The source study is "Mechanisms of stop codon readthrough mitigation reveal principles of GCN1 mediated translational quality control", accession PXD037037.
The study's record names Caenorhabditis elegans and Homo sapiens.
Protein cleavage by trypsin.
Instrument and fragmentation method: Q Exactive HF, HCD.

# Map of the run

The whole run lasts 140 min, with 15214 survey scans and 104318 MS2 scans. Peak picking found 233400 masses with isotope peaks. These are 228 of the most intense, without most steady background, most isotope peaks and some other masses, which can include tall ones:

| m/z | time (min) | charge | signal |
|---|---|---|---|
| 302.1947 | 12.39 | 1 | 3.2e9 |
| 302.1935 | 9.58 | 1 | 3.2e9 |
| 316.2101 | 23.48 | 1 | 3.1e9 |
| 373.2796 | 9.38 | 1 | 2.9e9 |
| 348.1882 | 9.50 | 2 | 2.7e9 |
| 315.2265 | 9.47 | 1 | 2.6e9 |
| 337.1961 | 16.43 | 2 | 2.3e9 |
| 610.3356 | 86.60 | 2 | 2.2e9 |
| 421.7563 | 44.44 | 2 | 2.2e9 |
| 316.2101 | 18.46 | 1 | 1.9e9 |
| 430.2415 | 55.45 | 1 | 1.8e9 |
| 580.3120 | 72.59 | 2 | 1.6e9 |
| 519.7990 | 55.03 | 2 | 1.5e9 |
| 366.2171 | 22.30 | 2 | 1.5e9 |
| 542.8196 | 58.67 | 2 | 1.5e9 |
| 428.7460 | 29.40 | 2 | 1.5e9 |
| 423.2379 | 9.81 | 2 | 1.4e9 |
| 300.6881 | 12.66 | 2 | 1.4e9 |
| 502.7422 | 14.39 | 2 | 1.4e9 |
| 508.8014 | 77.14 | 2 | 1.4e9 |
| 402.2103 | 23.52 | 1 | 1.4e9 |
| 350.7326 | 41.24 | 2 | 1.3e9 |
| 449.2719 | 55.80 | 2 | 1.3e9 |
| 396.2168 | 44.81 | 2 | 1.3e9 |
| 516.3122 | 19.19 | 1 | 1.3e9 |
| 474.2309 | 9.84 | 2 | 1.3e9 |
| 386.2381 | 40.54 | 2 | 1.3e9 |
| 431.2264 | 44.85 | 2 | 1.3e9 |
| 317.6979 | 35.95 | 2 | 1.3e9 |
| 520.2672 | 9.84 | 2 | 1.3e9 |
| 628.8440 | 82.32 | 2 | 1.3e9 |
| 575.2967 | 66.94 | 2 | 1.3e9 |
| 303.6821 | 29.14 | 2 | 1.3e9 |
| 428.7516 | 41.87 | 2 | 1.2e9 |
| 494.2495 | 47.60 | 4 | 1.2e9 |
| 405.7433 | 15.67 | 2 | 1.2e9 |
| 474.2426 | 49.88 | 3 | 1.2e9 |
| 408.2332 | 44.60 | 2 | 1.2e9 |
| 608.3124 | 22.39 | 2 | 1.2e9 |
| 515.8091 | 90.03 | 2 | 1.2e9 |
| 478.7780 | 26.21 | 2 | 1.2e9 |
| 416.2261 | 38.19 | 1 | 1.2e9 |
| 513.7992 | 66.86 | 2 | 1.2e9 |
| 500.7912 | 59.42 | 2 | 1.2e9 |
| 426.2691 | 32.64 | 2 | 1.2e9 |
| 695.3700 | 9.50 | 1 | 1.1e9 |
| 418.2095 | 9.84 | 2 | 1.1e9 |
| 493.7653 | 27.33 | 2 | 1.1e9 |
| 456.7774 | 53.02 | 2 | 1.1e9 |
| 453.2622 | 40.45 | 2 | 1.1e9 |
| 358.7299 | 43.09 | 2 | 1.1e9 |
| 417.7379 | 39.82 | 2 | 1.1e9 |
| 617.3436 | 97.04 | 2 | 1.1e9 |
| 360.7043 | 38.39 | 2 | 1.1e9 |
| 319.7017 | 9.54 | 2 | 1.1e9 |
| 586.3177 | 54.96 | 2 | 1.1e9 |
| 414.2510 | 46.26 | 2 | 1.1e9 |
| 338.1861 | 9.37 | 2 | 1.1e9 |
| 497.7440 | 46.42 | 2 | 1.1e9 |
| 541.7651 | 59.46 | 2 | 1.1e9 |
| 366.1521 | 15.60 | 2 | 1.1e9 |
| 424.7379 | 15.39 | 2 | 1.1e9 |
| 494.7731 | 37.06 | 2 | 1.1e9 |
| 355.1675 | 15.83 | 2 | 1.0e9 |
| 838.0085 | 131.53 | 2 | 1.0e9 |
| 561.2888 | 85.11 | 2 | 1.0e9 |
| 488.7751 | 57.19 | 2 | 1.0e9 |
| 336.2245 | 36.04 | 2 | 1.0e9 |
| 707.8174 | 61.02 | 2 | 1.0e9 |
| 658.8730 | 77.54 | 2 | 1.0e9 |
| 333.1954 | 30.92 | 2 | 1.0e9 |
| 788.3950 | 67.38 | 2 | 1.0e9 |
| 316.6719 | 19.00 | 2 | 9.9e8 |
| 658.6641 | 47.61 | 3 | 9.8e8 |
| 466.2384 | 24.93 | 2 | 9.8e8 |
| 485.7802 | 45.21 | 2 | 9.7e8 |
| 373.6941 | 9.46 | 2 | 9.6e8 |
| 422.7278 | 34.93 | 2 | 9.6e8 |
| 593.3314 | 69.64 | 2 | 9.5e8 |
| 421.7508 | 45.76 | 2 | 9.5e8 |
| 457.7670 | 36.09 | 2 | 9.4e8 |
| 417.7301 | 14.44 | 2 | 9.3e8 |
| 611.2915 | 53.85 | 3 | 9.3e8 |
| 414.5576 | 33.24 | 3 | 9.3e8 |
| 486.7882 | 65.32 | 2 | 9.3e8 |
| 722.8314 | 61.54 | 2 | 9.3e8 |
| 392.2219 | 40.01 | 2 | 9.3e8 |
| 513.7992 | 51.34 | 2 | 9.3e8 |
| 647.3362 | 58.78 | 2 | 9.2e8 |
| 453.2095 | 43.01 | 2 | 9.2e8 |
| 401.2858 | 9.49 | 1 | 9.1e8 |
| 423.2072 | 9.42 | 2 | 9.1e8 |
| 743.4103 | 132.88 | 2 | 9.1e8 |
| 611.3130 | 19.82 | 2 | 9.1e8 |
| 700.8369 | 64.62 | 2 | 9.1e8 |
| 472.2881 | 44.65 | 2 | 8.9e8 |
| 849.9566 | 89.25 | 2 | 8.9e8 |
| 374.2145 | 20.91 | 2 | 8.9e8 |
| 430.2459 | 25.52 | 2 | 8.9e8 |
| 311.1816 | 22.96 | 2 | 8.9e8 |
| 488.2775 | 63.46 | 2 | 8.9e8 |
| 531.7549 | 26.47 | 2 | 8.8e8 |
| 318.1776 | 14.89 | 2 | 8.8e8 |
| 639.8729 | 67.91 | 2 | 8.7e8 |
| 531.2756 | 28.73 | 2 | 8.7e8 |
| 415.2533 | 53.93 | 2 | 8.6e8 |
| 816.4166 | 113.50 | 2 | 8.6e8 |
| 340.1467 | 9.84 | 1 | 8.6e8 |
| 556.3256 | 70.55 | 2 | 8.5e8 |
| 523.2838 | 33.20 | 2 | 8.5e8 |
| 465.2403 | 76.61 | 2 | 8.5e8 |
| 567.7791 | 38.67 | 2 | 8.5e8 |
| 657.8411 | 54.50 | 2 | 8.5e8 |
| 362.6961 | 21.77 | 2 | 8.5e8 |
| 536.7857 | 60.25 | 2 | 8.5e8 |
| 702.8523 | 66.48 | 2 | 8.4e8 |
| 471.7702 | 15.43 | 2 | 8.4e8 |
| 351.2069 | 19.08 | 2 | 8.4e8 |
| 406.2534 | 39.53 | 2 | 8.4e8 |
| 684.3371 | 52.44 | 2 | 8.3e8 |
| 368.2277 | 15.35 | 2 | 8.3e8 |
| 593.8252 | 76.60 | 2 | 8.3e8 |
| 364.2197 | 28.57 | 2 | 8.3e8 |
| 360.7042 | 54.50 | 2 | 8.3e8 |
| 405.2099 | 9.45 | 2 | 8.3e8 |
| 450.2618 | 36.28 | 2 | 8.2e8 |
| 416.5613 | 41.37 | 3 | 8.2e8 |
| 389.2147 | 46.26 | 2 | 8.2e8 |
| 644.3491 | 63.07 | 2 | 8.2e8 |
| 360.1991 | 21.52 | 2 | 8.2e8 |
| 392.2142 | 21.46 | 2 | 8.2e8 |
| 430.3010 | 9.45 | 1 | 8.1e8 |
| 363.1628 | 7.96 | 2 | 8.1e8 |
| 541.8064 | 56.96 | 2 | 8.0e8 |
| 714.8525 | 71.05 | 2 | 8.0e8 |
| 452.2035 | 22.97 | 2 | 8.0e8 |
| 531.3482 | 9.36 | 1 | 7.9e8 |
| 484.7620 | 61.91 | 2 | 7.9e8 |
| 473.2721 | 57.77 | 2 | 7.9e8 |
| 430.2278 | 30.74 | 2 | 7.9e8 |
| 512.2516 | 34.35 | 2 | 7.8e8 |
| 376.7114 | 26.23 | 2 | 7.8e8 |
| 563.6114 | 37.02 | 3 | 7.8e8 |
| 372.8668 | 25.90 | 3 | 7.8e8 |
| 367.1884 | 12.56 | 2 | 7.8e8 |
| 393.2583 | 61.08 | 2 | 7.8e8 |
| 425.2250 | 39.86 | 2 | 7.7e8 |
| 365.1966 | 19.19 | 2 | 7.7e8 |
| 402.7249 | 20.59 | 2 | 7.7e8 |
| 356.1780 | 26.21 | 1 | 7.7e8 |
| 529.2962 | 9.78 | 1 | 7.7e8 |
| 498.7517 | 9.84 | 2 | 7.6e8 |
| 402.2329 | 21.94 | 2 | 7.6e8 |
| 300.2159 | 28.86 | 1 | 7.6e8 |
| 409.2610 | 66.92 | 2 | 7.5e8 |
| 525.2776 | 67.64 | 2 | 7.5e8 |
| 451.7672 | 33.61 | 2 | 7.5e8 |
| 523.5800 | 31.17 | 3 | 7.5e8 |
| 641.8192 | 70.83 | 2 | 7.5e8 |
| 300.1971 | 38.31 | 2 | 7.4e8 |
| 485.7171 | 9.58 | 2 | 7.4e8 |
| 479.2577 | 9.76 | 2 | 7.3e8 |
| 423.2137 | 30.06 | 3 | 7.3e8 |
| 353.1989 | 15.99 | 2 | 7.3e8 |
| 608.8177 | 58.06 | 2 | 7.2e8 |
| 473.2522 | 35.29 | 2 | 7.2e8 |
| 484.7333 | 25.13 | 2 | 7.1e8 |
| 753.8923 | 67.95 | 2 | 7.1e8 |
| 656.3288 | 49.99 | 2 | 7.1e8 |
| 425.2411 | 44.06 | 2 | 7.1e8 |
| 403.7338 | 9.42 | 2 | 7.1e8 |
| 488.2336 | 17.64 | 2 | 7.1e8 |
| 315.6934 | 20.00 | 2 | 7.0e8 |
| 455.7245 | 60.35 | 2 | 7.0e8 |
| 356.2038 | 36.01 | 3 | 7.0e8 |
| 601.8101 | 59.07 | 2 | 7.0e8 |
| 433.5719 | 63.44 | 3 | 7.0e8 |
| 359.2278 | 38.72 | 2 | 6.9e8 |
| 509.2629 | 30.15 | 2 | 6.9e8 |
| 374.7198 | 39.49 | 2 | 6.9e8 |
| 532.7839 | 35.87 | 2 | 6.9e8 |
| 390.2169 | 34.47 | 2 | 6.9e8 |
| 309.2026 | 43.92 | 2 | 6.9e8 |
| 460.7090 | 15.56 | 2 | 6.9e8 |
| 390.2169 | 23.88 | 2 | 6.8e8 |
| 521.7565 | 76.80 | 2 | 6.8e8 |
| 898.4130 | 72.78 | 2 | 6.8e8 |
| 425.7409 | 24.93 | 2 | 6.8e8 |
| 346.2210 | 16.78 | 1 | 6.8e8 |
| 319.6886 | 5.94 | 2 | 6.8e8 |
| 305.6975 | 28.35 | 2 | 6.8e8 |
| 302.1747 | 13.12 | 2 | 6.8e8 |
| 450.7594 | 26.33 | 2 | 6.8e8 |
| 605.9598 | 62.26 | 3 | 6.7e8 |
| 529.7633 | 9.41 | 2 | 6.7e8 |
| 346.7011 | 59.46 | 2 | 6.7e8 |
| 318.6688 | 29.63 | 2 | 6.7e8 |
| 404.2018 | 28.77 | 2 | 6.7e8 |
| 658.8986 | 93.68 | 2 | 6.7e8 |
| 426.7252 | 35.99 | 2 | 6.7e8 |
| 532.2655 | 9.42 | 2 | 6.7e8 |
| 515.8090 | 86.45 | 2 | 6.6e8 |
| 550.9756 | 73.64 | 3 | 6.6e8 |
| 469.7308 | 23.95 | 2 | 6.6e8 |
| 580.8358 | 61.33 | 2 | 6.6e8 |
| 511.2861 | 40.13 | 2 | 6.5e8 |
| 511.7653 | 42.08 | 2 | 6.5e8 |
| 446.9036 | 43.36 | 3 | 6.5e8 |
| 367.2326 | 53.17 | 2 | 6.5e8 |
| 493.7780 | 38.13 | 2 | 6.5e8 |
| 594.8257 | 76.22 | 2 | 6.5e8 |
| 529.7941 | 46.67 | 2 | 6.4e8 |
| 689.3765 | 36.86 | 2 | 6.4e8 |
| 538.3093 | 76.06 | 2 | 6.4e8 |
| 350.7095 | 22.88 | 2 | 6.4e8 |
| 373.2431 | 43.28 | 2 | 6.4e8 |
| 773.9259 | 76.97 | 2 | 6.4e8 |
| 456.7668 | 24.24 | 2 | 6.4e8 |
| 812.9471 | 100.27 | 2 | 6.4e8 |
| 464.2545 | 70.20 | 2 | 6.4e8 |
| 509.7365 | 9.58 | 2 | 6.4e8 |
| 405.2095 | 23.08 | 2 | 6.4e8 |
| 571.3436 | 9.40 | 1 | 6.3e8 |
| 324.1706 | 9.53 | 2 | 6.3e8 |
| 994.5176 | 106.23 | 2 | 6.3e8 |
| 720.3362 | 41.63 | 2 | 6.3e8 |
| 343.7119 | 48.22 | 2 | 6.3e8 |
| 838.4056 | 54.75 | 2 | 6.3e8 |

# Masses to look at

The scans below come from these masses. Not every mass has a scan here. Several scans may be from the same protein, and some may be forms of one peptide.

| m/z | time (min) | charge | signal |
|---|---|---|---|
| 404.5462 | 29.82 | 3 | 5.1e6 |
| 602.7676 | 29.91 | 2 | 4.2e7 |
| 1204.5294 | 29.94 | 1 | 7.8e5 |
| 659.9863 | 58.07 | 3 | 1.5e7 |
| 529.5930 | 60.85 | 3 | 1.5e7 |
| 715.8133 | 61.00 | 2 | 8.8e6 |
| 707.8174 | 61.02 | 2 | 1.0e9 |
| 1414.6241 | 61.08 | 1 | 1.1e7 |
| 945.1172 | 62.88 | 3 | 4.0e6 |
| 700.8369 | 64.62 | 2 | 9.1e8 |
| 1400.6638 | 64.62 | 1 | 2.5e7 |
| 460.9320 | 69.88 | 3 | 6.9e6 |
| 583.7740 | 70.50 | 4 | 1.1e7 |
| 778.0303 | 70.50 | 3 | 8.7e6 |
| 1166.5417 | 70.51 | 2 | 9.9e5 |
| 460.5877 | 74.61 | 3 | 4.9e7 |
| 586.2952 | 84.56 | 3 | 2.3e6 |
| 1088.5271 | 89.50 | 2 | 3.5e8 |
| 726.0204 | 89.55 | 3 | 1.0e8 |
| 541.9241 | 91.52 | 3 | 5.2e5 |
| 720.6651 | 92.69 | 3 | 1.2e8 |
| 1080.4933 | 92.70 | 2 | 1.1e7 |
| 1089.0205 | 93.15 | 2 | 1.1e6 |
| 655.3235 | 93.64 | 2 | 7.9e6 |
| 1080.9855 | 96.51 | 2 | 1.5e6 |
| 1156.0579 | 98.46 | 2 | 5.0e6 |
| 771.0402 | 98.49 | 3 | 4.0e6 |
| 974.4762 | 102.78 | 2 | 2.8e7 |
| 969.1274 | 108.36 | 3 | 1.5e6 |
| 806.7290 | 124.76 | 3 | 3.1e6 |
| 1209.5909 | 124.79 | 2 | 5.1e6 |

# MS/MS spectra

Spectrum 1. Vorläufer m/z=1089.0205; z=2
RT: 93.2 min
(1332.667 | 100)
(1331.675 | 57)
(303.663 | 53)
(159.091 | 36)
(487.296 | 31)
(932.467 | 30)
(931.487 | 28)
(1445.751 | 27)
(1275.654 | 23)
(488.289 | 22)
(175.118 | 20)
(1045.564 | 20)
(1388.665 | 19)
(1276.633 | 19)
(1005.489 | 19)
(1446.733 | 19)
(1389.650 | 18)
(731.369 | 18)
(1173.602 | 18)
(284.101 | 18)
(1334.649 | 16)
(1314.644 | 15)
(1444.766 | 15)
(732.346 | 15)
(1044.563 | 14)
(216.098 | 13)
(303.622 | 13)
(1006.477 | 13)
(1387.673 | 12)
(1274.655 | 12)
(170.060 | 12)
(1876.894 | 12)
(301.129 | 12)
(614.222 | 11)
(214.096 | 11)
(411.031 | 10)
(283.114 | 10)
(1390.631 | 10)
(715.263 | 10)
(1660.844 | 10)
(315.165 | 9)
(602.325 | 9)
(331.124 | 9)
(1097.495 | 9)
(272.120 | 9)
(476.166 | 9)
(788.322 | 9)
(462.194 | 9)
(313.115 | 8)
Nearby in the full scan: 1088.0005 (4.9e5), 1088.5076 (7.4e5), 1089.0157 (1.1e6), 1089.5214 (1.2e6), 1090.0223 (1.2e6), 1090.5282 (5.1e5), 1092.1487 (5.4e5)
Peak labels: [(175.118, "y1"), (487.296, "y4"), (602.325, "y5"), (731.369, "y6"), (931.487, "y8"), (1044.563, "y9"), (1173.602, "y10"), (1274.655, "y11"), (1331.675, "y12"), (1444.766, "y13"), (1660.844, "y15"), (1876.894, "y17"), (301.129, "b2"), (1314.644, "y12-NH3"), (283.114, "b2-H2O"), (284.101, "b2-NH3"), (614.222, "b5-H2O"), (715.263, "b6-H2O"), (313.115, "internal NTD-H2O"), (331.124, "internal NTD"), (159.091, "Imm-W")]
Ranked matches:
* WNTDN[Deamidated]TLGTEITVEDQLAR 90%
Protein: Non-selective voltage-gated ion channel VDAC1 (VDAC1, P21796, Homo sapiens)

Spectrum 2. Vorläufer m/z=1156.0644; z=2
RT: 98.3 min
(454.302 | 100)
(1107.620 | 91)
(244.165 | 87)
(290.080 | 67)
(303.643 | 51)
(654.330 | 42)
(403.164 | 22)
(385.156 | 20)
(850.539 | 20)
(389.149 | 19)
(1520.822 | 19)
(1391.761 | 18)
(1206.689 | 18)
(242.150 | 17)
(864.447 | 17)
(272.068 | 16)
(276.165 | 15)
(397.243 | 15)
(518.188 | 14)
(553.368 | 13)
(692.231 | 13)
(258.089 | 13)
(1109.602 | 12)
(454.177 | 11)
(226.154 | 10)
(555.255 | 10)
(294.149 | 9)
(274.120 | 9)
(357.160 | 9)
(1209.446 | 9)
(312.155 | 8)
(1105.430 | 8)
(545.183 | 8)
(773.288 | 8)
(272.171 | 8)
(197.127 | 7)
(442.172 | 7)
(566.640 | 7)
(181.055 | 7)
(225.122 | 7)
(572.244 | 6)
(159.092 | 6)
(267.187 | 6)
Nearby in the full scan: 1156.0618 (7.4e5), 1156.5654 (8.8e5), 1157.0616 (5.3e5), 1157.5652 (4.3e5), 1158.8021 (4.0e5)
Peak labels: [(244.165, "y2"), (454.302, "y4"), (553.368, "y5"), (850.539, "y8"), (1107.620, "y10"), (1206.689, "y11"), (1391.761, "y13"), (1520.822, "y14"), (290.080, "b2"), (403.164, "b3"), (692.231, "b5"), (1105.430, "b9"), (226.154, "y2-H2O"), (272.068, "b2-H2O"), (385.156, "b3-H2O"), (545.183, "b4-H2O"), (773.288, "b6-H2O"), (197.127, "internal VP"), (258.089, "internal PC[Carbamidomethyl]"), (274.120, "internal C[Carbamidomethyl]I"), (357.160, "internal VPC[Carbamidomethyl]"), (389.149, "internal C[Carbamidomethyl]EV"), (397.243, "internal PSLV"), (442.172, "internal PC[Carbamidomethyl]PS"), (518.188, "internal C[Carbamidomethyl]EVE"), (555.255, "internal PC[Carbamidomethyl]PSL"), (654.330, "internal PC[Carbamidomethyl]PSLV")]
Ranked matches:
* EC[Carbamidomethyl]IC[Carbamidomethyl]EVEGQVPC[Carbamidomethyl]PSLVPLPK 90%
Protein: Small ribosomal subunit protein mS25 (MRPS25, P82663, Homo sapiens)

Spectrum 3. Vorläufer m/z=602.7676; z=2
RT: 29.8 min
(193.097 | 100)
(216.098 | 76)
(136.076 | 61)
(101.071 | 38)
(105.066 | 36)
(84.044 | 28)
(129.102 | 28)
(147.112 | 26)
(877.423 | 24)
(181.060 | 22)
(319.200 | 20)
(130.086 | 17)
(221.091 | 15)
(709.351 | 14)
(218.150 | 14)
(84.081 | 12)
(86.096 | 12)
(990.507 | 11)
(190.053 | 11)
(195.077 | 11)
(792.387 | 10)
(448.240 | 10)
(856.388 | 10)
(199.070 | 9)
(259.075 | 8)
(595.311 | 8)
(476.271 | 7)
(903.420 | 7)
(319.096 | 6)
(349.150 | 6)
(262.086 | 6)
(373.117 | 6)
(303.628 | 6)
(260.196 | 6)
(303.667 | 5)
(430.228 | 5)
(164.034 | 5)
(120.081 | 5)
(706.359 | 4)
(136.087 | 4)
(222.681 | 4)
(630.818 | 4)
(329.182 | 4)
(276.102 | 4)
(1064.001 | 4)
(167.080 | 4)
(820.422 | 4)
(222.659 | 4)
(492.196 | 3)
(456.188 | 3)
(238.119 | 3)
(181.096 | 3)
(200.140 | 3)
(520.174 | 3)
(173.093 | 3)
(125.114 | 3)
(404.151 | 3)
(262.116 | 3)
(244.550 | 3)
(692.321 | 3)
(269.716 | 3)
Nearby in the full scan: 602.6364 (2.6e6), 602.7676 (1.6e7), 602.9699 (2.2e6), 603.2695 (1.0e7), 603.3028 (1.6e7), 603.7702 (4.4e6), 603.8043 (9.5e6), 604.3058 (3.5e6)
Peak labels: [(147.112, "y1"), (218.150, "y2"), (319.200, "y3"), (448.240, "y4"), (595.311, "y5"), (709.351, "y6"), (856.388, "y7"), (221.091, "b2"), (349.150, "b3"), (129.102, "y1-H2O"), (130.086, "y1-NH3"), (200.140, "y2-H2O"), (430.228, "y4-H2O"), (692.321, "y6-NH3"), (792.387, "y7-CH4SO"), (193.097, "a2"), (173.093, "internal TA"), (262.086, "internal M[Oxidation]N"), (276.102, "internal QM[Oxidation]"), (84.044, "Imm-E-H2O"), (84.081, "Imm-K-NH3"), (101.071, "Imm-Q"), (120.081, "Imm-F"), (136.076, "Imm-Y")]
Ranked matches:
* GYQM[Oxidation]NFETAK 99%
Protein: Non-selective voltage-gated ion channel VDAC1 (VDAC1, P21796, Homo sapiens)

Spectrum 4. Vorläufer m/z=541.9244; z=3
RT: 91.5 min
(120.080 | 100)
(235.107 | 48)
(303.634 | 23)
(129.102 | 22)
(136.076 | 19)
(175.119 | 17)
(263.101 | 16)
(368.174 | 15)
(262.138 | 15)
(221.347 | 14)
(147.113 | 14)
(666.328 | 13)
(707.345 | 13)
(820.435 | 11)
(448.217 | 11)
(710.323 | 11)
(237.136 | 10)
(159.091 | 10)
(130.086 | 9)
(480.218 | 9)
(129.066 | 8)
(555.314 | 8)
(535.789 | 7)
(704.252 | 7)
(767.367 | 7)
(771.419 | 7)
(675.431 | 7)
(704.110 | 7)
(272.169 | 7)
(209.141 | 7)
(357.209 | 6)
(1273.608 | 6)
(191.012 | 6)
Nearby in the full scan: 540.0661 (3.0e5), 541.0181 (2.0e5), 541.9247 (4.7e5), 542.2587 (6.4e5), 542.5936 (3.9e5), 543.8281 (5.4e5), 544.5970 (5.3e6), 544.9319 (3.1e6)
Peak labels: [(147.113, "y1"), (262.138, "y2"), (448.217, "y3"), (666.328, "y5"), (767.367, "y6"), (368.174, "b3"), (710.323, "b6"), (129.102, "y1-H2O"), (130.086, "y1-NH3"), (209.141, "internal VH-CO"), (235.107, "internal DF-CO"), (237.136, "internal VH"), (263.101, "internal DF"), (480.218, "internal HVQD"), (120.080, "Imm-F"), (159.091, "Imm-W")]
Ranked matches:
* MVHVQDFTAFWDK 99%
Protein: ATP-binding cassette sub-family C member 4 (ABCC4, O15439, Homo sapiens)

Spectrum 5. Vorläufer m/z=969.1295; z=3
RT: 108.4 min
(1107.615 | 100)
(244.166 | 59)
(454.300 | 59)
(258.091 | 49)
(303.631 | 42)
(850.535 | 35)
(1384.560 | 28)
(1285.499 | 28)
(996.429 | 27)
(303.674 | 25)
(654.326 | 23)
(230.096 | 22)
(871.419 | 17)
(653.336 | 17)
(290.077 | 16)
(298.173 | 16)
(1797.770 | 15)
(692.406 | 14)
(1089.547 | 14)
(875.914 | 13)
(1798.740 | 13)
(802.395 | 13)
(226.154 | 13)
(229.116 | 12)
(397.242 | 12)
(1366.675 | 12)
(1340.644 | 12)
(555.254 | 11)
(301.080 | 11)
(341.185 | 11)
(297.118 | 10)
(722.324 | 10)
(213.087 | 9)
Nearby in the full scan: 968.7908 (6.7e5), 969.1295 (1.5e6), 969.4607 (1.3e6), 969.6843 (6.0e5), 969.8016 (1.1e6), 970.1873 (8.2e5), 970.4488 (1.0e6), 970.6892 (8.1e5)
Peak labels: [(244.166, "y2"), (454.300, "y4"), (850.535, "y8"), (1107.615, "y10"), (722.324, "b5"), (1797.770, "b14"), (226.154, "y2-H2O"), (298.173, "internal PSL"), (397.242, "internal PSLV"), (555.254, "internal PC[Carbamidomethyl]PSL"), (654.326, "internal PC[Carbamidomethyl]PSLV")]
Ranked matches:
* YC[Carbamidomethyl]LREC[Carbamidomethyl]IC[Carbamidomethyl]EVEGQ[Deamidated]VPC[Carbamidomethyl]PSLVPLPK as its M+1 isotope 45%
* YC[Carbamidomethyl]LREC[Carbamidomethyl]IC[Carbamidomethyl]EVEGQVPC[Carbamidomethyl]PSLVPLPK as its M+2 isotope 15%
* something else 40%
Protein: Small ribosomal subunit protein mS25 (MRPS25, P82663, Homo sapiens), if the peptide is right

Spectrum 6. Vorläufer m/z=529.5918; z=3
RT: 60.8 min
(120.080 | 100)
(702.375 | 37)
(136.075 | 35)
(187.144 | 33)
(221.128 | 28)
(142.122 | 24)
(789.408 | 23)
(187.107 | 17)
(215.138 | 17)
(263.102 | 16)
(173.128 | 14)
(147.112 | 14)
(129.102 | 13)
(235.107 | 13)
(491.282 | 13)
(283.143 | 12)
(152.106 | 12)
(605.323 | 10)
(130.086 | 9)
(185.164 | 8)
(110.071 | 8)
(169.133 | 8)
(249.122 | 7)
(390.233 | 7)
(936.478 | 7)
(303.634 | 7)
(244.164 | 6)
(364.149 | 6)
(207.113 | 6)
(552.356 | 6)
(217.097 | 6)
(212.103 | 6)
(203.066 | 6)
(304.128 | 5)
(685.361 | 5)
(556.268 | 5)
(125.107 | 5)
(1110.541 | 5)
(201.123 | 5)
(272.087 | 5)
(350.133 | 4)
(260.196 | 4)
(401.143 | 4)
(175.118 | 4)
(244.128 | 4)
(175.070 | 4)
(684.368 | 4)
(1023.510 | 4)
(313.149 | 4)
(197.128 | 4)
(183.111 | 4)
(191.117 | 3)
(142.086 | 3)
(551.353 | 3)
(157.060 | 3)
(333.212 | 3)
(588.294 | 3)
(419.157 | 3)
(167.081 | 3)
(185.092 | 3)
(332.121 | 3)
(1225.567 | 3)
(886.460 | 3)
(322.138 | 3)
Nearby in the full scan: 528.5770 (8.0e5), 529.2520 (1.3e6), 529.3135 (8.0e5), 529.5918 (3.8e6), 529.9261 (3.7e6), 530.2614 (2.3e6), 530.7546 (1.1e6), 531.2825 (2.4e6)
Peak labels: [(147.112, "y1"), (333.212, "y2"), (390.233, "y3"), (491.282, "y4"), (605.323, "y5"), (702.375, "y6"), (789.408, "y7"), (936.478, "y8"), (1023.510, "y9"), (1110.541, "y10"), (1225.567, "y11"), (215.138, "b2"), (129.102, "y1-H2O"), (130.086, "y1-NH3"), (187.107, "y3-NH3^2"), (588.294, "y5-NH3"), (684.368, "y6-H2O"), (197.128, "b2-H2O"), (187.144, "a2"), (157.060, "internal SS-H2O"), (167.081, "internal SP-H2O"), (175.070, "internal SS"), (185.092, "internal SP"), (203.066, "internal DS"), (207.113, "internal SF-CO"), (212.103, "internal PN"), (217.097, "internal SF-H2O"), (221.128, "internal TF-CO"), (235.107, "internal SF"), (244.128, "internal GK[Carboxymethyl]"), (249.122, "internal TF"), (263.102, "internal FD"), (304.128, "internal SSF-H2O"), (313.149, "internal PNT"), (322.138, "internal SSF"), (332.121, "internal FDS-H2O"), (350.133, "internal FDS"), (364.149, "internal TFD"), (556.268, "internal PNTGK[Carboxymethyl]"), (120.080, "Imm-F")]
Ranked matches:
* LTFDSSFSPNTGK[Carboxymethyl]K 75%
* something else 25%
Protein: Non-selective voltage-gated ion channel VDAC1 (VDAC1, P21796, Homo sapiens), if the peptide is right

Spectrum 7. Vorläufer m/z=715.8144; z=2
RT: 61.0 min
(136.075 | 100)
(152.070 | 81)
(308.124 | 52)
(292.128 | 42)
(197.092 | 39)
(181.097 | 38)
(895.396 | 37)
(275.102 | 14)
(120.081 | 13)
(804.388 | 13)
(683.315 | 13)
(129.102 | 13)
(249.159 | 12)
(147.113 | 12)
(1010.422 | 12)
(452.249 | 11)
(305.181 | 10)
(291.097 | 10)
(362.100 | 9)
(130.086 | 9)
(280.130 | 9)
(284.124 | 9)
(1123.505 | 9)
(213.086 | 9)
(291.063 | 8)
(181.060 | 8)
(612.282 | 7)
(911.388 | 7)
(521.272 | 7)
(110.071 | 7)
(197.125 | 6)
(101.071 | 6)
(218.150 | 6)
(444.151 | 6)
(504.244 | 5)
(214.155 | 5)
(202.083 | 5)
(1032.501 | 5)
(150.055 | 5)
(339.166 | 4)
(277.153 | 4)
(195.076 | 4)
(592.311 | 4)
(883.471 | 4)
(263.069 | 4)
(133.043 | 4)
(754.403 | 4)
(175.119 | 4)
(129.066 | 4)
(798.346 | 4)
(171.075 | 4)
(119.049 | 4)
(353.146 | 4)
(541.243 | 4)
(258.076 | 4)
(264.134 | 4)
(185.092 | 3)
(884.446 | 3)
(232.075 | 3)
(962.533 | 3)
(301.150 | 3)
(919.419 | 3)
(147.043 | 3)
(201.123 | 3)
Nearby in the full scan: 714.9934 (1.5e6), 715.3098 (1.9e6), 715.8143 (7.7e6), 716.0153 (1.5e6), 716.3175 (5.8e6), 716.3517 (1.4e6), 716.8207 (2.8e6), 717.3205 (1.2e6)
Peak labels: no assignments
Ranked matches: none found

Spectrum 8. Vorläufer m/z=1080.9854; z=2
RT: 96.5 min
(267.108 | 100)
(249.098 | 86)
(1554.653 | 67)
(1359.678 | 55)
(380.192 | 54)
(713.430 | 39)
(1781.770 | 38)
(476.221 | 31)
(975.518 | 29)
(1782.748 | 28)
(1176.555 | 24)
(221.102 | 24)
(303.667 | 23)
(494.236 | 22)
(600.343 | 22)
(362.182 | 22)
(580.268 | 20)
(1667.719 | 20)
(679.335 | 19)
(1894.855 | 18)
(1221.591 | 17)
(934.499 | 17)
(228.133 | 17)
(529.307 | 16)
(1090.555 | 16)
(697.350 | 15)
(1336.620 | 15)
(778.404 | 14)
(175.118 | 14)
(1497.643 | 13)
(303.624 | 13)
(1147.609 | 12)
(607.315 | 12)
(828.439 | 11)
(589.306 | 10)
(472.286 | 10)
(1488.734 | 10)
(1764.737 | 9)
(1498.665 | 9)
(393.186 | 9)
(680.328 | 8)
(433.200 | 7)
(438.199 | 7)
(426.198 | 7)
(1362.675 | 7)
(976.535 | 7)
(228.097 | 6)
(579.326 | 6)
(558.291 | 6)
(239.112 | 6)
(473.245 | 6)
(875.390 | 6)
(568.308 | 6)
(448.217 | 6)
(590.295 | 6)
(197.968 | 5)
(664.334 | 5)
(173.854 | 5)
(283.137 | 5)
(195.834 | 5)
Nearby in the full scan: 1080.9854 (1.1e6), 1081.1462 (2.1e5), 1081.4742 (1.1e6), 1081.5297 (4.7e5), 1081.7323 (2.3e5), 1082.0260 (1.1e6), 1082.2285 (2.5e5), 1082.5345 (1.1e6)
Peak labels: no assignments
Ranked matches: none found

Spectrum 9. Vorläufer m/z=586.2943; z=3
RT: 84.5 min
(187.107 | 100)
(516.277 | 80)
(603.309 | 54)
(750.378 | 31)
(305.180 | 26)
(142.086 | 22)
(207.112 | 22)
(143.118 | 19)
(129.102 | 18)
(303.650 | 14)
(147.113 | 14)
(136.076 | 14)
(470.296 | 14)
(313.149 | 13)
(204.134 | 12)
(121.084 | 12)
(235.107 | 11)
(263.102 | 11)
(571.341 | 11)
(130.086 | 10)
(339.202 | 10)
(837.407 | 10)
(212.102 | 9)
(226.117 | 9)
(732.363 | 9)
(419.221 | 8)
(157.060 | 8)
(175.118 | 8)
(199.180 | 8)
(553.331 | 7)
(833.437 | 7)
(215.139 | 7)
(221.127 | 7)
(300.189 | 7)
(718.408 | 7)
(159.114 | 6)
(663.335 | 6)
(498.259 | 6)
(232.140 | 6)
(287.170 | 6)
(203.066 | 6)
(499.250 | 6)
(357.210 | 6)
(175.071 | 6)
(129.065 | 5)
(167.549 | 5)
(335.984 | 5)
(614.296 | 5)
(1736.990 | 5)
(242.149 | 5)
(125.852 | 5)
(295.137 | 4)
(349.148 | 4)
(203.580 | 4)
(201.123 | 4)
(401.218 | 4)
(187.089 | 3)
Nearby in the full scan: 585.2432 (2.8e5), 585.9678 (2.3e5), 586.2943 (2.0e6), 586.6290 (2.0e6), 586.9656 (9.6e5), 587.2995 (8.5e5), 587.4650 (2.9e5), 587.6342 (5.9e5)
Peak labels: [(147.113, "y1"), (204.134, "y2"), (305.180, "y3"), (419.221, "y4"), (516.277, "y5"), (603.309, "y6"), (750.378, "y7"), (837.407, "y8"), (357.210, "b3"), (470.296, "b4"), (571.341, "b5"), (718.408, "b6"), (833.437, "b7"), (129.102, "y1-H2O"), (130.086, "y1-NH3"), (187.107, "y2-NH3"), (287.170, "y3-H2O"), (401.218, "y4-H2O"), (498.259, "y5-H2O"), (499.250, "y5-NH3"), (732.363, "y7-H2O"), (339.202, "b3-H2O"), (553.331, "b5-H2O"), (143.118, "a2"), (157.060, "internal SS-H2O"), (175.071, "internal SS"), (203.066, "internal DS"), (207.112, "internal SF-CO"), (212.102, "internal PN"), (215.139, "internal LT"), (235.107, "internal SF"), (263.102, "internal FD"), (295.137, "internal PNT-H2O"), (300.189, "internal LK[Carboxymethyl]"), (313.149, "internal PNT")]
Ranked matches:
* GLK[Carboxymethyl]LTFDSSFSPNTGK 70%
* something else 30%
Protein: Non-selective voltage-gated ion channel VDAC1 (VDAC1, P21796, Homo sapiens), if the peptide is right

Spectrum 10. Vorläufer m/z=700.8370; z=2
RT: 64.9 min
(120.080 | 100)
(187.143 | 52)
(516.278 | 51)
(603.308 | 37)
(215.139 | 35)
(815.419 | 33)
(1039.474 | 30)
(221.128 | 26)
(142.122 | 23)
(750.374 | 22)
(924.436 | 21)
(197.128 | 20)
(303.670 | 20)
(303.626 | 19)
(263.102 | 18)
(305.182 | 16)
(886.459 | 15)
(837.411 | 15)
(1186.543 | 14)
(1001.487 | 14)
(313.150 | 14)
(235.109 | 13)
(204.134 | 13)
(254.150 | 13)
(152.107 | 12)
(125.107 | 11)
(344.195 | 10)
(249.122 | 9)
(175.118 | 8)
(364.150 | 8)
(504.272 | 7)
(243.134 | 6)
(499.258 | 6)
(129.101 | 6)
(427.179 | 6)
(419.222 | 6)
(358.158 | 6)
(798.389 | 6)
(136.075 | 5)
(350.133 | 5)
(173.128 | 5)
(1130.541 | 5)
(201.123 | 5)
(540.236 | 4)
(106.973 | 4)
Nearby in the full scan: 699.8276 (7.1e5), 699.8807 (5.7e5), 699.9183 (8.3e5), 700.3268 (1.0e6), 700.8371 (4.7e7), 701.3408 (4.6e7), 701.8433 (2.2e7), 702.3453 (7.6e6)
Peak labels: [(204.134, "y2"), (305.182, "y3"), (419.222, "y4"), (516.278, "y5"), (603.308, "y6"), (750.374, "y7"), (837.411, "y8"), (924.436, "y9"), (1039.474, "y10"), (1186.543, "y11"), (215.139, "b2"), (129.101, "y1-H2O"), (499.258, "y5-NH3"), (197.128, "b2-H2O"), (344.195, "b3-H2O"), (187.143, "a2"), (221.128, "internal TF-CO"), (235.109, "internal SF"), (249.122, "internal TF"), (263.102, "internal FD"), (313.150, "internal PNT"), (350.133, "internal FDS"), (364.150, "internal TFD"), (120.080, "Imm-F")]
Ranked matches:
* LTFDSSFSPNTGK 99%
Protein: Non-selective voltage-gated ion channel VDAC1 (VDAC1, P21796, Homo sapiens)

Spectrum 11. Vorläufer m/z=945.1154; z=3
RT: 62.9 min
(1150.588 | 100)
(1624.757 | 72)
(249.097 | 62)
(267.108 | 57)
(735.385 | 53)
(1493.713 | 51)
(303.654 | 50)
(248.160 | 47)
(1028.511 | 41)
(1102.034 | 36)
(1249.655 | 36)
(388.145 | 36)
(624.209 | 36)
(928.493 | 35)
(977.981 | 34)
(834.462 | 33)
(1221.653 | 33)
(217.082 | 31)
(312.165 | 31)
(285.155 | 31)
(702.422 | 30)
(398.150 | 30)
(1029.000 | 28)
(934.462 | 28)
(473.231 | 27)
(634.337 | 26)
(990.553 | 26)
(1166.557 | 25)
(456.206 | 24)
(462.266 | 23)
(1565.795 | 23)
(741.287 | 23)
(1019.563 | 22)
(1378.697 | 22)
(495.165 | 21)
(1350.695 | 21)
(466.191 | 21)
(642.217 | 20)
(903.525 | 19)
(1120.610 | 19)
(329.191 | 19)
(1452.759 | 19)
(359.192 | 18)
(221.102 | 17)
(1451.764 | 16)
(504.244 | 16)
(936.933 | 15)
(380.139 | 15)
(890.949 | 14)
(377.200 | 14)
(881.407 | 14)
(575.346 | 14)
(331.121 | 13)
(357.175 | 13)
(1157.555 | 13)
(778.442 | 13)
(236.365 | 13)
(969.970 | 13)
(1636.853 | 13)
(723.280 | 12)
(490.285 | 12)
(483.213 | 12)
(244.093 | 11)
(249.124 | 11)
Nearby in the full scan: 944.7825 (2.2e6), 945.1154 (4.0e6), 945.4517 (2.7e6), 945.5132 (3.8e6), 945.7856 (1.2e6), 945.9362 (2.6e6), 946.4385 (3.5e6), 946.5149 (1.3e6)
Peak labels: [(248.160, "y2"), (377.200, "y3"), (490.285, "y4"), (634.337, "y6"), (735.385, "y7"), (834.462, "y8"), (1452.759, "y13"), (1029.000, "y20^2"), (217.082, "b2"), (331.121, "b3"), (388.145, "b4"), (359.192, "y3-H2O"), (969.970, "y19-NH3^2"), (483.213, "b5-H2O"), (285.155, "internal NGL")]
Ranked matches:
* SENGLEFTSSGSANTETTK[Carboxymethyl]VTGSLETK 35%
* something else 65%
Protein: Non-selective voltage-gated ion channel VDAC1 (VDAC1, P21796, Homo sapiens), if the peptide is right

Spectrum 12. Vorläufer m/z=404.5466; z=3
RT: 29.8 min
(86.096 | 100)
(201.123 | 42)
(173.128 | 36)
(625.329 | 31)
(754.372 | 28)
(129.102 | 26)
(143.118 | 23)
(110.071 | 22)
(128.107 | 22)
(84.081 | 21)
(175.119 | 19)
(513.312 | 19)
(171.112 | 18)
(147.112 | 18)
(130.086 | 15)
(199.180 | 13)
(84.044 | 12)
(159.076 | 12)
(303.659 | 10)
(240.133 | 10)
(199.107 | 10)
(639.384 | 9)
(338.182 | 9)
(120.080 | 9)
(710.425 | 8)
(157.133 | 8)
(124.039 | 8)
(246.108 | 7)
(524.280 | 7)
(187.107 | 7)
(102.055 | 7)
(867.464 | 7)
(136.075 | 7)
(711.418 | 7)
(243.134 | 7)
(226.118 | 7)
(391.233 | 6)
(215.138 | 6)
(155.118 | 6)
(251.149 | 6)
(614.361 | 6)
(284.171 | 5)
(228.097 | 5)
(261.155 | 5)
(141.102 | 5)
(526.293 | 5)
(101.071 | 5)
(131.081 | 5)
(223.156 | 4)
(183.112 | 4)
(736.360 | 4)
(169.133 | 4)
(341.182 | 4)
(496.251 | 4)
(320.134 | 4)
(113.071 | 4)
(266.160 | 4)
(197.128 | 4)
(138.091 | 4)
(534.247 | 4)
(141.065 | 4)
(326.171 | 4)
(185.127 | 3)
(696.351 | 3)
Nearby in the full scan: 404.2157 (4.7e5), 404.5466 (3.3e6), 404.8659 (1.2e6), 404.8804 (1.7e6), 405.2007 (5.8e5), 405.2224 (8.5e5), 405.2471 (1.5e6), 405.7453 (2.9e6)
Peak labels: [(175.119, "y1"), (338.182, "y2"), (524.280, "y3"), (625.329, "y4"), (754.372, "y5"), (867.464, "y6"), (201.123, "b2"), (736.360, "y5-H2O"), (183.112, "b2-H2O"), (240.133, "b3-H2O"), (173.128, "a2"), (131.081, "internal TG-CO"), (141.065, "internal TG-H2O"), (159.076, "internal TG"), (215.138, "internal LE-CO"), (228.097, "internal TGS-H2O"), (243.134, "internal LE"), (246.108, "internal TGS"), (84.044, "Imm-E-H2O"), (86.096, "Imm-L/I"), (102.055, "Imm-E"), (136.075, "Imm-Y")]
Ranked matches:
* VTGSLETK[Carboxymethyl]YR 75%
* something else 25%
Protein: Non-selective voltage-gated ion channel VDAC1 (VDAC1, P21796, Homo sapiens), if the peptide is right

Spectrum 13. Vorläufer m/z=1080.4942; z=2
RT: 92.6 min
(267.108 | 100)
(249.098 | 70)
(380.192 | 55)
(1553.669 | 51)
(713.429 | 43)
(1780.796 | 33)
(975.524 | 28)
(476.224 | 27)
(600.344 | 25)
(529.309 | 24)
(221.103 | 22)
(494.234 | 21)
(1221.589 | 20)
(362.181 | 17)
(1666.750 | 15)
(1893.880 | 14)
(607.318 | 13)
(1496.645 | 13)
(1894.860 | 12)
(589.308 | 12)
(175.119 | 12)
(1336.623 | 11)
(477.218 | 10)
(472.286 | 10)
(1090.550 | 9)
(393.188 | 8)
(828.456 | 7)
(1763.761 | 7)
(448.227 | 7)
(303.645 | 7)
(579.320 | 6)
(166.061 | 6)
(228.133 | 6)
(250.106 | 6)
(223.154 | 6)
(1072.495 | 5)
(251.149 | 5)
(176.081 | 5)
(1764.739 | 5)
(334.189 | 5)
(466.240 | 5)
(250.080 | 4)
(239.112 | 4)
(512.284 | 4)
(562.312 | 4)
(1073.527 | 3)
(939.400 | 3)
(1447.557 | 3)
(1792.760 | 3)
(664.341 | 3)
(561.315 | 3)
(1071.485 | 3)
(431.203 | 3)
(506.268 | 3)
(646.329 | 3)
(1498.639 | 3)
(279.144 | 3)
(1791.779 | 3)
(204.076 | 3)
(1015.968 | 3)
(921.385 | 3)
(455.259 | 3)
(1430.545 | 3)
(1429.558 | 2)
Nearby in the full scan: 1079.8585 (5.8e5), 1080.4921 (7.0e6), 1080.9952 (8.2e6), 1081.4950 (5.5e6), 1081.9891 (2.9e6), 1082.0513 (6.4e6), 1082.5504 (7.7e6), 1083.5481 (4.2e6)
Peak labels: [(175.119, "y1"), (472.286, "y4"), (529.309, "y5"), (600.344, "y6"), (713.429, "y7"), (828.456, "y8"), (975.524, "y9"), (1090.550, "y10"), (1221.589, "y11"), (1336.623, "y12"), (1496.645, "y13"), (1553.669, "y14"), (1666.750, "y15"), (1780.796, "y16"), (1893.880, "y17"), (1015.968, "y18^2"), (267.108, "b2"), (380.192, "b3"), (494.234, "b4"), (607.318, "b5"), (664.341, "b6"), (939.400, "b8"), (1447.557, "b12"), (455.259, "y4-NH3"), (512.284, "y5-NH3"), (1073.527, "y10-NH3"), (1763.761, "y16-NH3"), (249.098, "b2-H2O"), (362.181, "b3-H2O"), (476.224, "b4-H2O"), (589.308, "b5-H2O"), (646.329, "b6-H2O"), (921.385, "b8-H2O"), (1429.558, "b12-H2O"), (239.112, "a2"), (466.240, "a4"), (579.320, "a5"), (1071.485, "precursor-H2O^2"), (223.154, "internal HI-CO"), (228.133, "internal IN"), (251.149, "internal HI")]
Ranked matches:
* EHINLGC[Carbamidomethyl]DMDFDIAGPSIR 99%
Protein: Non-selective voltage-gated ion channel VDAC1 (VDAC1, P21796, Homo sapiens)

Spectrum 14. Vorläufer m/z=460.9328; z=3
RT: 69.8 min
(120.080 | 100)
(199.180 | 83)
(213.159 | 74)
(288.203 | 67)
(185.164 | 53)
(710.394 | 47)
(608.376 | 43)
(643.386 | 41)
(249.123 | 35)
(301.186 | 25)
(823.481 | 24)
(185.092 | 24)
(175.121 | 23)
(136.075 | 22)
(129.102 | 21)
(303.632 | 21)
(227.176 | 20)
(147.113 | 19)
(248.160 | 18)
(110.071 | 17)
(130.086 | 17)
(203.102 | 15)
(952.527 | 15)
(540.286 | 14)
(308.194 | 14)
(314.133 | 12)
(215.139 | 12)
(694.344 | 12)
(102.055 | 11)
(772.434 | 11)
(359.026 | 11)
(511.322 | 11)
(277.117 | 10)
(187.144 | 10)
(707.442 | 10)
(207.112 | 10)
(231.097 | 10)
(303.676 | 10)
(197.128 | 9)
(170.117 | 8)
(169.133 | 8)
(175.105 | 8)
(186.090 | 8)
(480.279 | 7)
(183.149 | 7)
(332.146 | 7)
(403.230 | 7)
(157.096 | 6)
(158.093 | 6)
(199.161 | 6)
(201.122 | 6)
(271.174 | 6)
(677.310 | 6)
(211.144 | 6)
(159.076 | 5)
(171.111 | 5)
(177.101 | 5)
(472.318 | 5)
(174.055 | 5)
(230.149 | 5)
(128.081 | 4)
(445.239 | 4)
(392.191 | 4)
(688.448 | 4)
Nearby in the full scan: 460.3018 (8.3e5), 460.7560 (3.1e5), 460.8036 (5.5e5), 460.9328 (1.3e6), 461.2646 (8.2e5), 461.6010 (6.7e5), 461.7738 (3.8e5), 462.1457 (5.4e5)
Peak labels: [(175.121, "y1"), (288.203, "y2"), (403.230, "y3"), (540.286, "y4"), (710.394, "y6"), (823.481, "y7"), (952.527, "y8"), (227.176, "b2"), (158.093, "y1-NH3"), (271.174, "y2-NH3"), (199.180, "a2"), (314.133, "internal TTE-H2O"), (332.146, "internal TTE"), (102.055, "Imm-E"), (110.071, "Imm-H")]
Ranked matches:
* ILTTEIGLHDLR 99%
Protein: ATP-binding cassette sub-family C member 4 (ABCC4, O15439, Homo sapiens)

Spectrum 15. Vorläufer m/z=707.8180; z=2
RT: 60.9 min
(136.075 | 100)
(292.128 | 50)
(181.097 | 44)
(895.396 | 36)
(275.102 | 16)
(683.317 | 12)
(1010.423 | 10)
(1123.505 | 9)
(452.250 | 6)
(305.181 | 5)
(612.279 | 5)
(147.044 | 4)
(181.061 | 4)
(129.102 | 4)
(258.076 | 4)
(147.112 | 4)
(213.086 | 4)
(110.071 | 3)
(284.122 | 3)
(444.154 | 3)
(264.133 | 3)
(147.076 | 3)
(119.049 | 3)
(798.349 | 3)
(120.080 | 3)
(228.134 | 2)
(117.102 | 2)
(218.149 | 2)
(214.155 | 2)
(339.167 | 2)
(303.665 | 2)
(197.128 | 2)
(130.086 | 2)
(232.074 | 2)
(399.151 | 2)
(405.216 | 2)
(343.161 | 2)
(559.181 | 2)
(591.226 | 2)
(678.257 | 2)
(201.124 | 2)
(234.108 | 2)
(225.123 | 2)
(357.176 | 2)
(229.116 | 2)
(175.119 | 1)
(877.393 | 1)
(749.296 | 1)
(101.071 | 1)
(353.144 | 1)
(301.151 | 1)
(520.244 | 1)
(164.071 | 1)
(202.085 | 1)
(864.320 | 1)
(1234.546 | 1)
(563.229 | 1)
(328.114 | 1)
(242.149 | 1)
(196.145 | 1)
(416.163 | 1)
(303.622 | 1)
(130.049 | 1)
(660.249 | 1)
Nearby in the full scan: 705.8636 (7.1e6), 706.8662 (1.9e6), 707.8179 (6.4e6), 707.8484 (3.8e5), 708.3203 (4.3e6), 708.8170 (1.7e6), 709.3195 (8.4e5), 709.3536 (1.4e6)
Peak labels: [(147.112, "y1"), (218.149, "y2"), (305.181, "y3"), (452.250, "y4"), (612.279, "y5"), (683.317, "y6"), (798.349, "y7"), (895.396, "y8"), (1010.423, "y9"), (1123.505, "y10"), (292.128, "b2"), (405.216, "b3"), (520.244, "b4"), (129.102, "y1-H2O"), (130.086, "y1-NH3"), (201.124, "y2-NH3"), (877.393, "y8-H2O"), (1234.546, "y11-NH3"), (275.102, "b2-NH3"), (264.133, "a2"), (213.086, "internal DP"), (214.155, "internal QI-CO"), (229.116, "internal ID"), (232.074, "internal AC[Carbamidomethyl]"), (242.149, "internal QI"), (284.122, "internal PDA"), (328.114, "internal DPD"), (357.176, "internal QID"), (399.151, "internal DPDA"), (444.154, "internal PDAC[Carbamidomethyl]"), (591.226, "internal PDAC[Carbamidomethyl]F"), (678.257, "internal PDAC[Carbamidomethyl]FS"), (101.071, "Imm-Q"), (120.080, "Imm-F"), (136.075, "Imm-Y")]
Ranked matches:
* YQIDPDAC[Carbamidomethyl]FSAK 99%
Protein: Non-selective voltage-gated ion channel VDAC1 (VDAC1, P21796, Homo sapiens)

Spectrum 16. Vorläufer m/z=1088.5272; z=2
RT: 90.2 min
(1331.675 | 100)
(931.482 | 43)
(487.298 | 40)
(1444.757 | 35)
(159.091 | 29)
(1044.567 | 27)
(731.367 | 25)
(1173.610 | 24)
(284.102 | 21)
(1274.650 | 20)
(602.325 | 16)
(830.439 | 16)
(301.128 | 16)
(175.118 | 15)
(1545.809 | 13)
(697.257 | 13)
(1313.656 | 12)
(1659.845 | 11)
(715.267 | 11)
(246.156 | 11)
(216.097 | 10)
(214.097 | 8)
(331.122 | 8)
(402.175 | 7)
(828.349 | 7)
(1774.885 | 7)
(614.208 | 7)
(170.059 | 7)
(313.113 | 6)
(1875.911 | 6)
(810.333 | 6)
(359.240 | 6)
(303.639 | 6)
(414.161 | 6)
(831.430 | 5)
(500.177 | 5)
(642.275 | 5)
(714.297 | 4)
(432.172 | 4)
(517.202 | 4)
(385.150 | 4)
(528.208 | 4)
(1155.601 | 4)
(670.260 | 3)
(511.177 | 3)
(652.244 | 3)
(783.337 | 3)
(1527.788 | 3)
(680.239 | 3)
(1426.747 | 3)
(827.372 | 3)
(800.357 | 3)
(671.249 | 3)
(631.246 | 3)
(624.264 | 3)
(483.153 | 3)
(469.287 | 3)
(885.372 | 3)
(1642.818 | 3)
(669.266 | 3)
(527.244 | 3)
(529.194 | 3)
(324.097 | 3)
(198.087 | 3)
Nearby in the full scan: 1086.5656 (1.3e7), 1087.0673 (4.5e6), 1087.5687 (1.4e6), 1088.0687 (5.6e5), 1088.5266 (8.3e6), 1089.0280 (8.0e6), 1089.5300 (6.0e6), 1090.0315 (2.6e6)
Compared with scan 1, this peptide measures about 0.99 Da lighter. Recurring here: that scan's y5, y6, y8, y9, y10, y11, y12 and y13. Shifted by that mass: that scan's y15 to 1659.845, y17 to 1875.911.
Peak labels: [(175.118, "y1"), (246.156, "y2"), (359.240, "y3"), (487.298, "y4"), (602.325, "y5"), (731.367, "y6"), (830.439, "y7"), (931.482, "y8"), (1044.567, "y9"), (1173.610, "y10"), (1274.650, "y11"), (1331.675, "y12"), (1444.757, "y13"), (1545.809, "y14"), (1659.845, "y15"), (1774.885, "y16"), (1875.911, "y17"), (301.128, "b2"), (402.175, "b3"), (517.202, "b4"), (631.246, "b5"), (469.287, "y4-H2O"), (1155.601, "y10-H2O"), (1313.656, "y12-H2O"), (1426.747, "y13-H2O"), (1527.788, "y14-H2O"), (1642.818, "y15-NH3"), (284.102, "b2-NH3"), (385.150, "b3-NH3"), (500.177, "b4-NH3"), (715.267, "b6-NH3"), (827.372, "b7-H2O"), (828.349, "b7-NH3"), (885.372, "b8-NH3"), (198.087, "internal NT-H2O"), (216.097, "internal NT"), (313.113, "internal NTD-H2O"), (331.122, "internal NTD"), (432.172, "internal TDNT"), (159.091, "Imm-W")]
Ranked matches:
* WNTDNTLGTEITVEDQLAR 99%
Protein: Non-selective voltage-gated ion channel VDAC1 (VDAC1, P21796, Homo sapiens)

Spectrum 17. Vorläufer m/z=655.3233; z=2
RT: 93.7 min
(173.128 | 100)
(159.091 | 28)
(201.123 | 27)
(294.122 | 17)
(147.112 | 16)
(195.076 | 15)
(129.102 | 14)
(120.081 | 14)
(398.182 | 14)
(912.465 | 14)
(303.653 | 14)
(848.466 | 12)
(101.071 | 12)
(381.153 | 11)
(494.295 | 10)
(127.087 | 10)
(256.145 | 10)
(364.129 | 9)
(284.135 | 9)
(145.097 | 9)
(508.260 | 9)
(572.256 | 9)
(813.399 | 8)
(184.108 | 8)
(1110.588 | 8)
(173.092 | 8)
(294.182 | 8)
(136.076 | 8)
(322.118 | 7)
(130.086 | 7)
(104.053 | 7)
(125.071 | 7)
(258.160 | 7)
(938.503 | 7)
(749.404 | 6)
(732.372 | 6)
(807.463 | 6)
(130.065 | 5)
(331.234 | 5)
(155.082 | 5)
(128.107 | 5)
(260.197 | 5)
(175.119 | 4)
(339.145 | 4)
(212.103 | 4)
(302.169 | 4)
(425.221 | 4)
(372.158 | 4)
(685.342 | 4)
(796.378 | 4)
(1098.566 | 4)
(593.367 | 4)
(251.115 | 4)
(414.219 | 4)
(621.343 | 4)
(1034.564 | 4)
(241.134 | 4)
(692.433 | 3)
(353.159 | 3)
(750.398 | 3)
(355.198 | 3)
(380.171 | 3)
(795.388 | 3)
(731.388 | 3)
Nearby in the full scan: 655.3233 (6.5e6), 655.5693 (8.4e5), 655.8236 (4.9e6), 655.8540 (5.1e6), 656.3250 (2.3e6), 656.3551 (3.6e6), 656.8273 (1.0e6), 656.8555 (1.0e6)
Peak labels: [(147.112, "y1"), (294.182, "y2"), (425.221, "y3"), (572.256, "y4"), (685.342, "y5"), (813.399, "y6"), (912.465, "y7"), (212.103, "b2"), (398.182, "b3"), (129.102, "y1-H2O"), (130.086, "y1-NH3"), (508.260, "y4-CH4SO"), (621.343, "y5-CH4SO"), (749.404, "y6-CH4SO"), (796.378, "y6-NH3"), (848.466, "y7-CH4SO"), (195.076, "b2-NH3"), (380.171, "b3-H2O"), (381.153, "b3-NH3"), (184.108, "a2"), (101.071, "Imm-Q"), (104.053, "Imm-M"), (120.081, "Imm-F"), (159.091, "Imm-W")]
Ranked matches:
* NPWVQIM[Oxidation]MFK 95%
Protein: Small ribosomal subunit protein mS25 (MRPS25, P82663, Homo sapiens)
Looks chimeric with: TVTAMDVVYALK, 2+, precursor 655.85. Ions: b2 201.123, y2 260.197, b3 302.169, y3 331.234, y4 494.295, y5 593.367, y6 692.433, y7 807.463, y8 938.503, y10 1110.588

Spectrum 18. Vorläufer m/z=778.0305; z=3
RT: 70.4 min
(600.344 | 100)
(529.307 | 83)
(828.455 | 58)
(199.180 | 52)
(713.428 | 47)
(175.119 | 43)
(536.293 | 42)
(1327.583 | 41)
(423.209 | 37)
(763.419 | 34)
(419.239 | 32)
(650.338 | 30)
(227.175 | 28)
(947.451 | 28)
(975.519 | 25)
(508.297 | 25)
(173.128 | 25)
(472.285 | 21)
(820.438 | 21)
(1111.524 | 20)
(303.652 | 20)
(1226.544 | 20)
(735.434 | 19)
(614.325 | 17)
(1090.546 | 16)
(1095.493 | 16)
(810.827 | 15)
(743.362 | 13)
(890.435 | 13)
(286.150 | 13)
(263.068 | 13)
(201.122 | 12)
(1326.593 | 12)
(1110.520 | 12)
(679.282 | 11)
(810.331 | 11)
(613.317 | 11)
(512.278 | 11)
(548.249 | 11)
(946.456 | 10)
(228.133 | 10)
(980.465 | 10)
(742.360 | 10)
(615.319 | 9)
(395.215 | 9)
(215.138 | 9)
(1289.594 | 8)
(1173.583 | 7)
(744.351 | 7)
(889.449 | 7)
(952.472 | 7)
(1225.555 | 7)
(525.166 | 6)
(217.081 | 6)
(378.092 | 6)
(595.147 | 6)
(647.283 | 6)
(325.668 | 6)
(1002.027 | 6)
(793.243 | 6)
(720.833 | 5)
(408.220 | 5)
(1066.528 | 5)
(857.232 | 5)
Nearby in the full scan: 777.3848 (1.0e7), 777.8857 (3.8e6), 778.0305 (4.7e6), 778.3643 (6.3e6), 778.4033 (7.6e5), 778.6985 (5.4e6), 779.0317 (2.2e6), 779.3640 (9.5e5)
Relative to scan 13, the neutral mass is about 172.10 Da heavier. The peaks in common include that scan's y1, y4, y5, y6, y7, y8, y9 and y10.
Peak labels: [(175.119, "y1"), (472.285, "y4"), (529.307, "y5"), (600.344, "y6"), (713.428, "y7"), (828.455, "y8"), (975.519, "y9"), (1090.546, "y10"), (286.150, "b2"), (423.209, "b3"), (536.293, "b4"), (650.338, "b5"), (325.668, "b5^2"), (763.419, "b6"), (820.438, "b7"), (980.465, "b8"), (1095.493, "b9"), (548.249, "b9^2"), (679.282, "b11^2"), (810.331, "b13^2"), (228.133, "y4-NH3^2"), (512.278, "y5-NH3"), (1173.583, "y11-CH4SO"), (395.215, "a3"), (508.297, "a4"), (952.472, "a8"), (173.128, "internal SI-CO"), (201.122, "internal SI"), (263.068, "internal DM[Oxidation]"), (378.092, "internal DM[Oxidation]D"), (525.166, "internal DM[Oxidation]DF"), (810.827, "b13^2+i")]
Ranked matches:
* REHINLGC[Carbamidomethyl]DM[Oxidation]DFDIAGPSIR 99%
Protein: Non-selective voltage-gated ion channel VDAC1 (VDAC1, P21796, Homo sapiens)

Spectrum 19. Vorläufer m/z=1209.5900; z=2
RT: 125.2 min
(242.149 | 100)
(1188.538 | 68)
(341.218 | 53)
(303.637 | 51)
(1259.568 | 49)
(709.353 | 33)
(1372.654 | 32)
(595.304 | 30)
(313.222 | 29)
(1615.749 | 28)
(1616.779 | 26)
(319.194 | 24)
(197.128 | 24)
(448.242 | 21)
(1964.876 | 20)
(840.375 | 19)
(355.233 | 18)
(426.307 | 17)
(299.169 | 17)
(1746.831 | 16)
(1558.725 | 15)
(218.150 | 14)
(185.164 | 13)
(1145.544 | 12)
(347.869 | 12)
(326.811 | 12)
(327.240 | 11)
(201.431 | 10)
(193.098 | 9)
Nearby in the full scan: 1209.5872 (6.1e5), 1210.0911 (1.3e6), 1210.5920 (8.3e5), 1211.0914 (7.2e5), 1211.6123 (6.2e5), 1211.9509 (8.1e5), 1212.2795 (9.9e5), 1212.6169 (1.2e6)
Against scan 3, the neutral mass is about 1213.64 Da heavier. Recurring here: that scan's y2, y3, y4, y5 and y6.
Peak labels: [(218.150, "y2"), (319.194, "y3"), (448.242, "y4"), (595.304, "y5"), (709.353, "y6"), (840.375, "y7"), (1188.538, "y10"), (1259.568, "y11"), (1372.654, "y12"), (1558.725, "y13"), (1615.749, "y14"), (1964.876, "y17"), (1145.544, "y20^2"), (242.149, "b3"), (341.218, "b4"), (313.222, "a4")]
Ranked matches:
* GALVLGYEGWLAGYQMNFETAK 99%
Protein: Non-selective voltage-gated ion channel VDAC1 (VDAC1, P21796, Homo sapiens)

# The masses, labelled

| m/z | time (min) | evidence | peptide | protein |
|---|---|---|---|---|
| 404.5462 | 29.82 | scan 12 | VTGSLETK[Carboxymethyl]YR (uncertain) | VDAC1, if the peptide is right |
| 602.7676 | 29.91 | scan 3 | GYQM[Oxidation]NFETAK | VDAC1 |
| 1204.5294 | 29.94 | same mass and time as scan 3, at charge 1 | GYQM[Oxidation]NFETAK | VDAC1 |
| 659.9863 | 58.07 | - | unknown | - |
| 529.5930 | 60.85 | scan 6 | LTFDSSFSPNTGK[Carboxymethyl]K (uncertain) | VDAC1, if the peptide is right |
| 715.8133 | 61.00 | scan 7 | unknown | - |
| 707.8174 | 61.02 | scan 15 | YQIDPDAC[Carbamidomethyl]FSAK | VDAC1 |
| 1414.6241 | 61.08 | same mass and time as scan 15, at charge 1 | YQIDPDAC[Carbamidomethyl]FSAK | VDAC1 |
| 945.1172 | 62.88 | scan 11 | SENGLEFTSSGSANTETTK[Carboxymethyl]VTGSLETK (only a guess) | VDAC1, if the peptide is right |
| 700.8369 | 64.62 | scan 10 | LTFDSSFSPNTGK | VDAC1 |
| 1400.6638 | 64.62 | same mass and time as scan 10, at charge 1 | LTFDSSFSPNTGK | VDAC1 |
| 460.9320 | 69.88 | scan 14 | ILTTEIGLHDLR | ABCC4 |
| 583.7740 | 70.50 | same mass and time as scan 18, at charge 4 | REHINLGC[Carbamidomethyl]DM[Oxidation]DFDIAGPSIR | VDAC1 |
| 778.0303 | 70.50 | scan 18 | REHINLGC[Carbamidomethyl]DM[Oxidation]DFDIAGPSIR | VDAC1 |
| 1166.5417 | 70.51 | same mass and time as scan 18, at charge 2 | REHINLGC[Carbamidomethyl]DM[Oxidation]DFDIAGPSIR | VDAC1 |
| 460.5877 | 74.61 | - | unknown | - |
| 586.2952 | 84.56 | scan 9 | GLK[Carboxymethyl]LTFDSSFSPNTGK (uncertain) | VDAC1, if the peptide is right |
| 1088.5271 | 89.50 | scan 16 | WNTDNTLGTEITVEDQLAR | VDAC1 |
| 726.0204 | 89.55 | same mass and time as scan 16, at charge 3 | WNTDNTLGTEITVEDQLAR | VDAC1 |
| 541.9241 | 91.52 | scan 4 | MVHVQDFTAFWDK | ABCC4 |
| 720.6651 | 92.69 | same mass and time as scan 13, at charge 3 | EHINLGC[Carbamidomethyl]DMDFDIAGPSIR | VDAC1 |
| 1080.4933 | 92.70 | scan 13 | EHINLGC[Carbamidomethyl]DMDFDIAGPSIR | VDAC1 |
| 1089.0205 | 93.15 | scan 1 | WNTDN[Deamidated]TLGTEITVEDQLAR | VDAC1 |
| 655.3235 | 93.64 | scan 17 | NPWVQIM[Oxidation]MFK | MRPS25 |
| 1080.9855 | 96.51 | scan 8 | unknown | - |
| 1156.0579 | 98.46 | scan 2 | EC[Carbamidomethyl]IC[Carbamidomethyl]EVEGQVPC[Carbamidomethyl]PSLVPLPK | MRPS25 |
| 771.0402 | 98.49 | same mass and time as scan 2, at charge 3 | EC[Carbamidomethyl]IC[Carbamidomethyl]EVEGQVPC[Carbamidomethyl]PSLVPLPK | MRPS25 |
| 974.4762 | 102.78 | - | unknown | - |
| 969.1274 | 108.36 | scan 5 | YC[Carbamidomethyl]LREC[Carbamidomethyl]IC[Carbamidomethyl]EVEGQ[Deamidated]VPC[Carbamidomethyl]PSLVPLPK as its M+1 isotope (only a guess) | MRPS25, if the peptide is right |
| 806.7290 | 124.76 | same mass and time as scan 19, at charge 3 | GALVLGYEGWLAGYQMNFETAK | VDAC1 |
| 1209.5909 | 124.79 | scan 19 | GALVLGYEGWLAGYQMNFETAK | VDAC1 |

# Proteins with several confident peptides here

- Scans 1, 3, 10, 13, 15, 16, 18 and 19: 7 peptides of Non-selective voltage-gated ion channel VDAC1 (VDAC1, P21796, Homo sapiens). These scans cover residues 75-93, 97-109, 120-161 and 225-236 of its 283 residues. Scans 6, 9, 11 and 12 may belong here too.
- Scans 2 and 17: 2 peptides of Small ribosomal subunit protein mS25 (MRPS25, P82663, Homo sapiens). These scans cover residues 59-68 and 138-157 of its 173 residues. Scan 5 may belong here too.
- Scans 4 and 14: 2 peptides of ATP-binding cassette sub-family C member 4 (ABCC4, O15439, Homo sapiens). These scans cover residues 409-421 and 1103-1114 of its 1325 residues.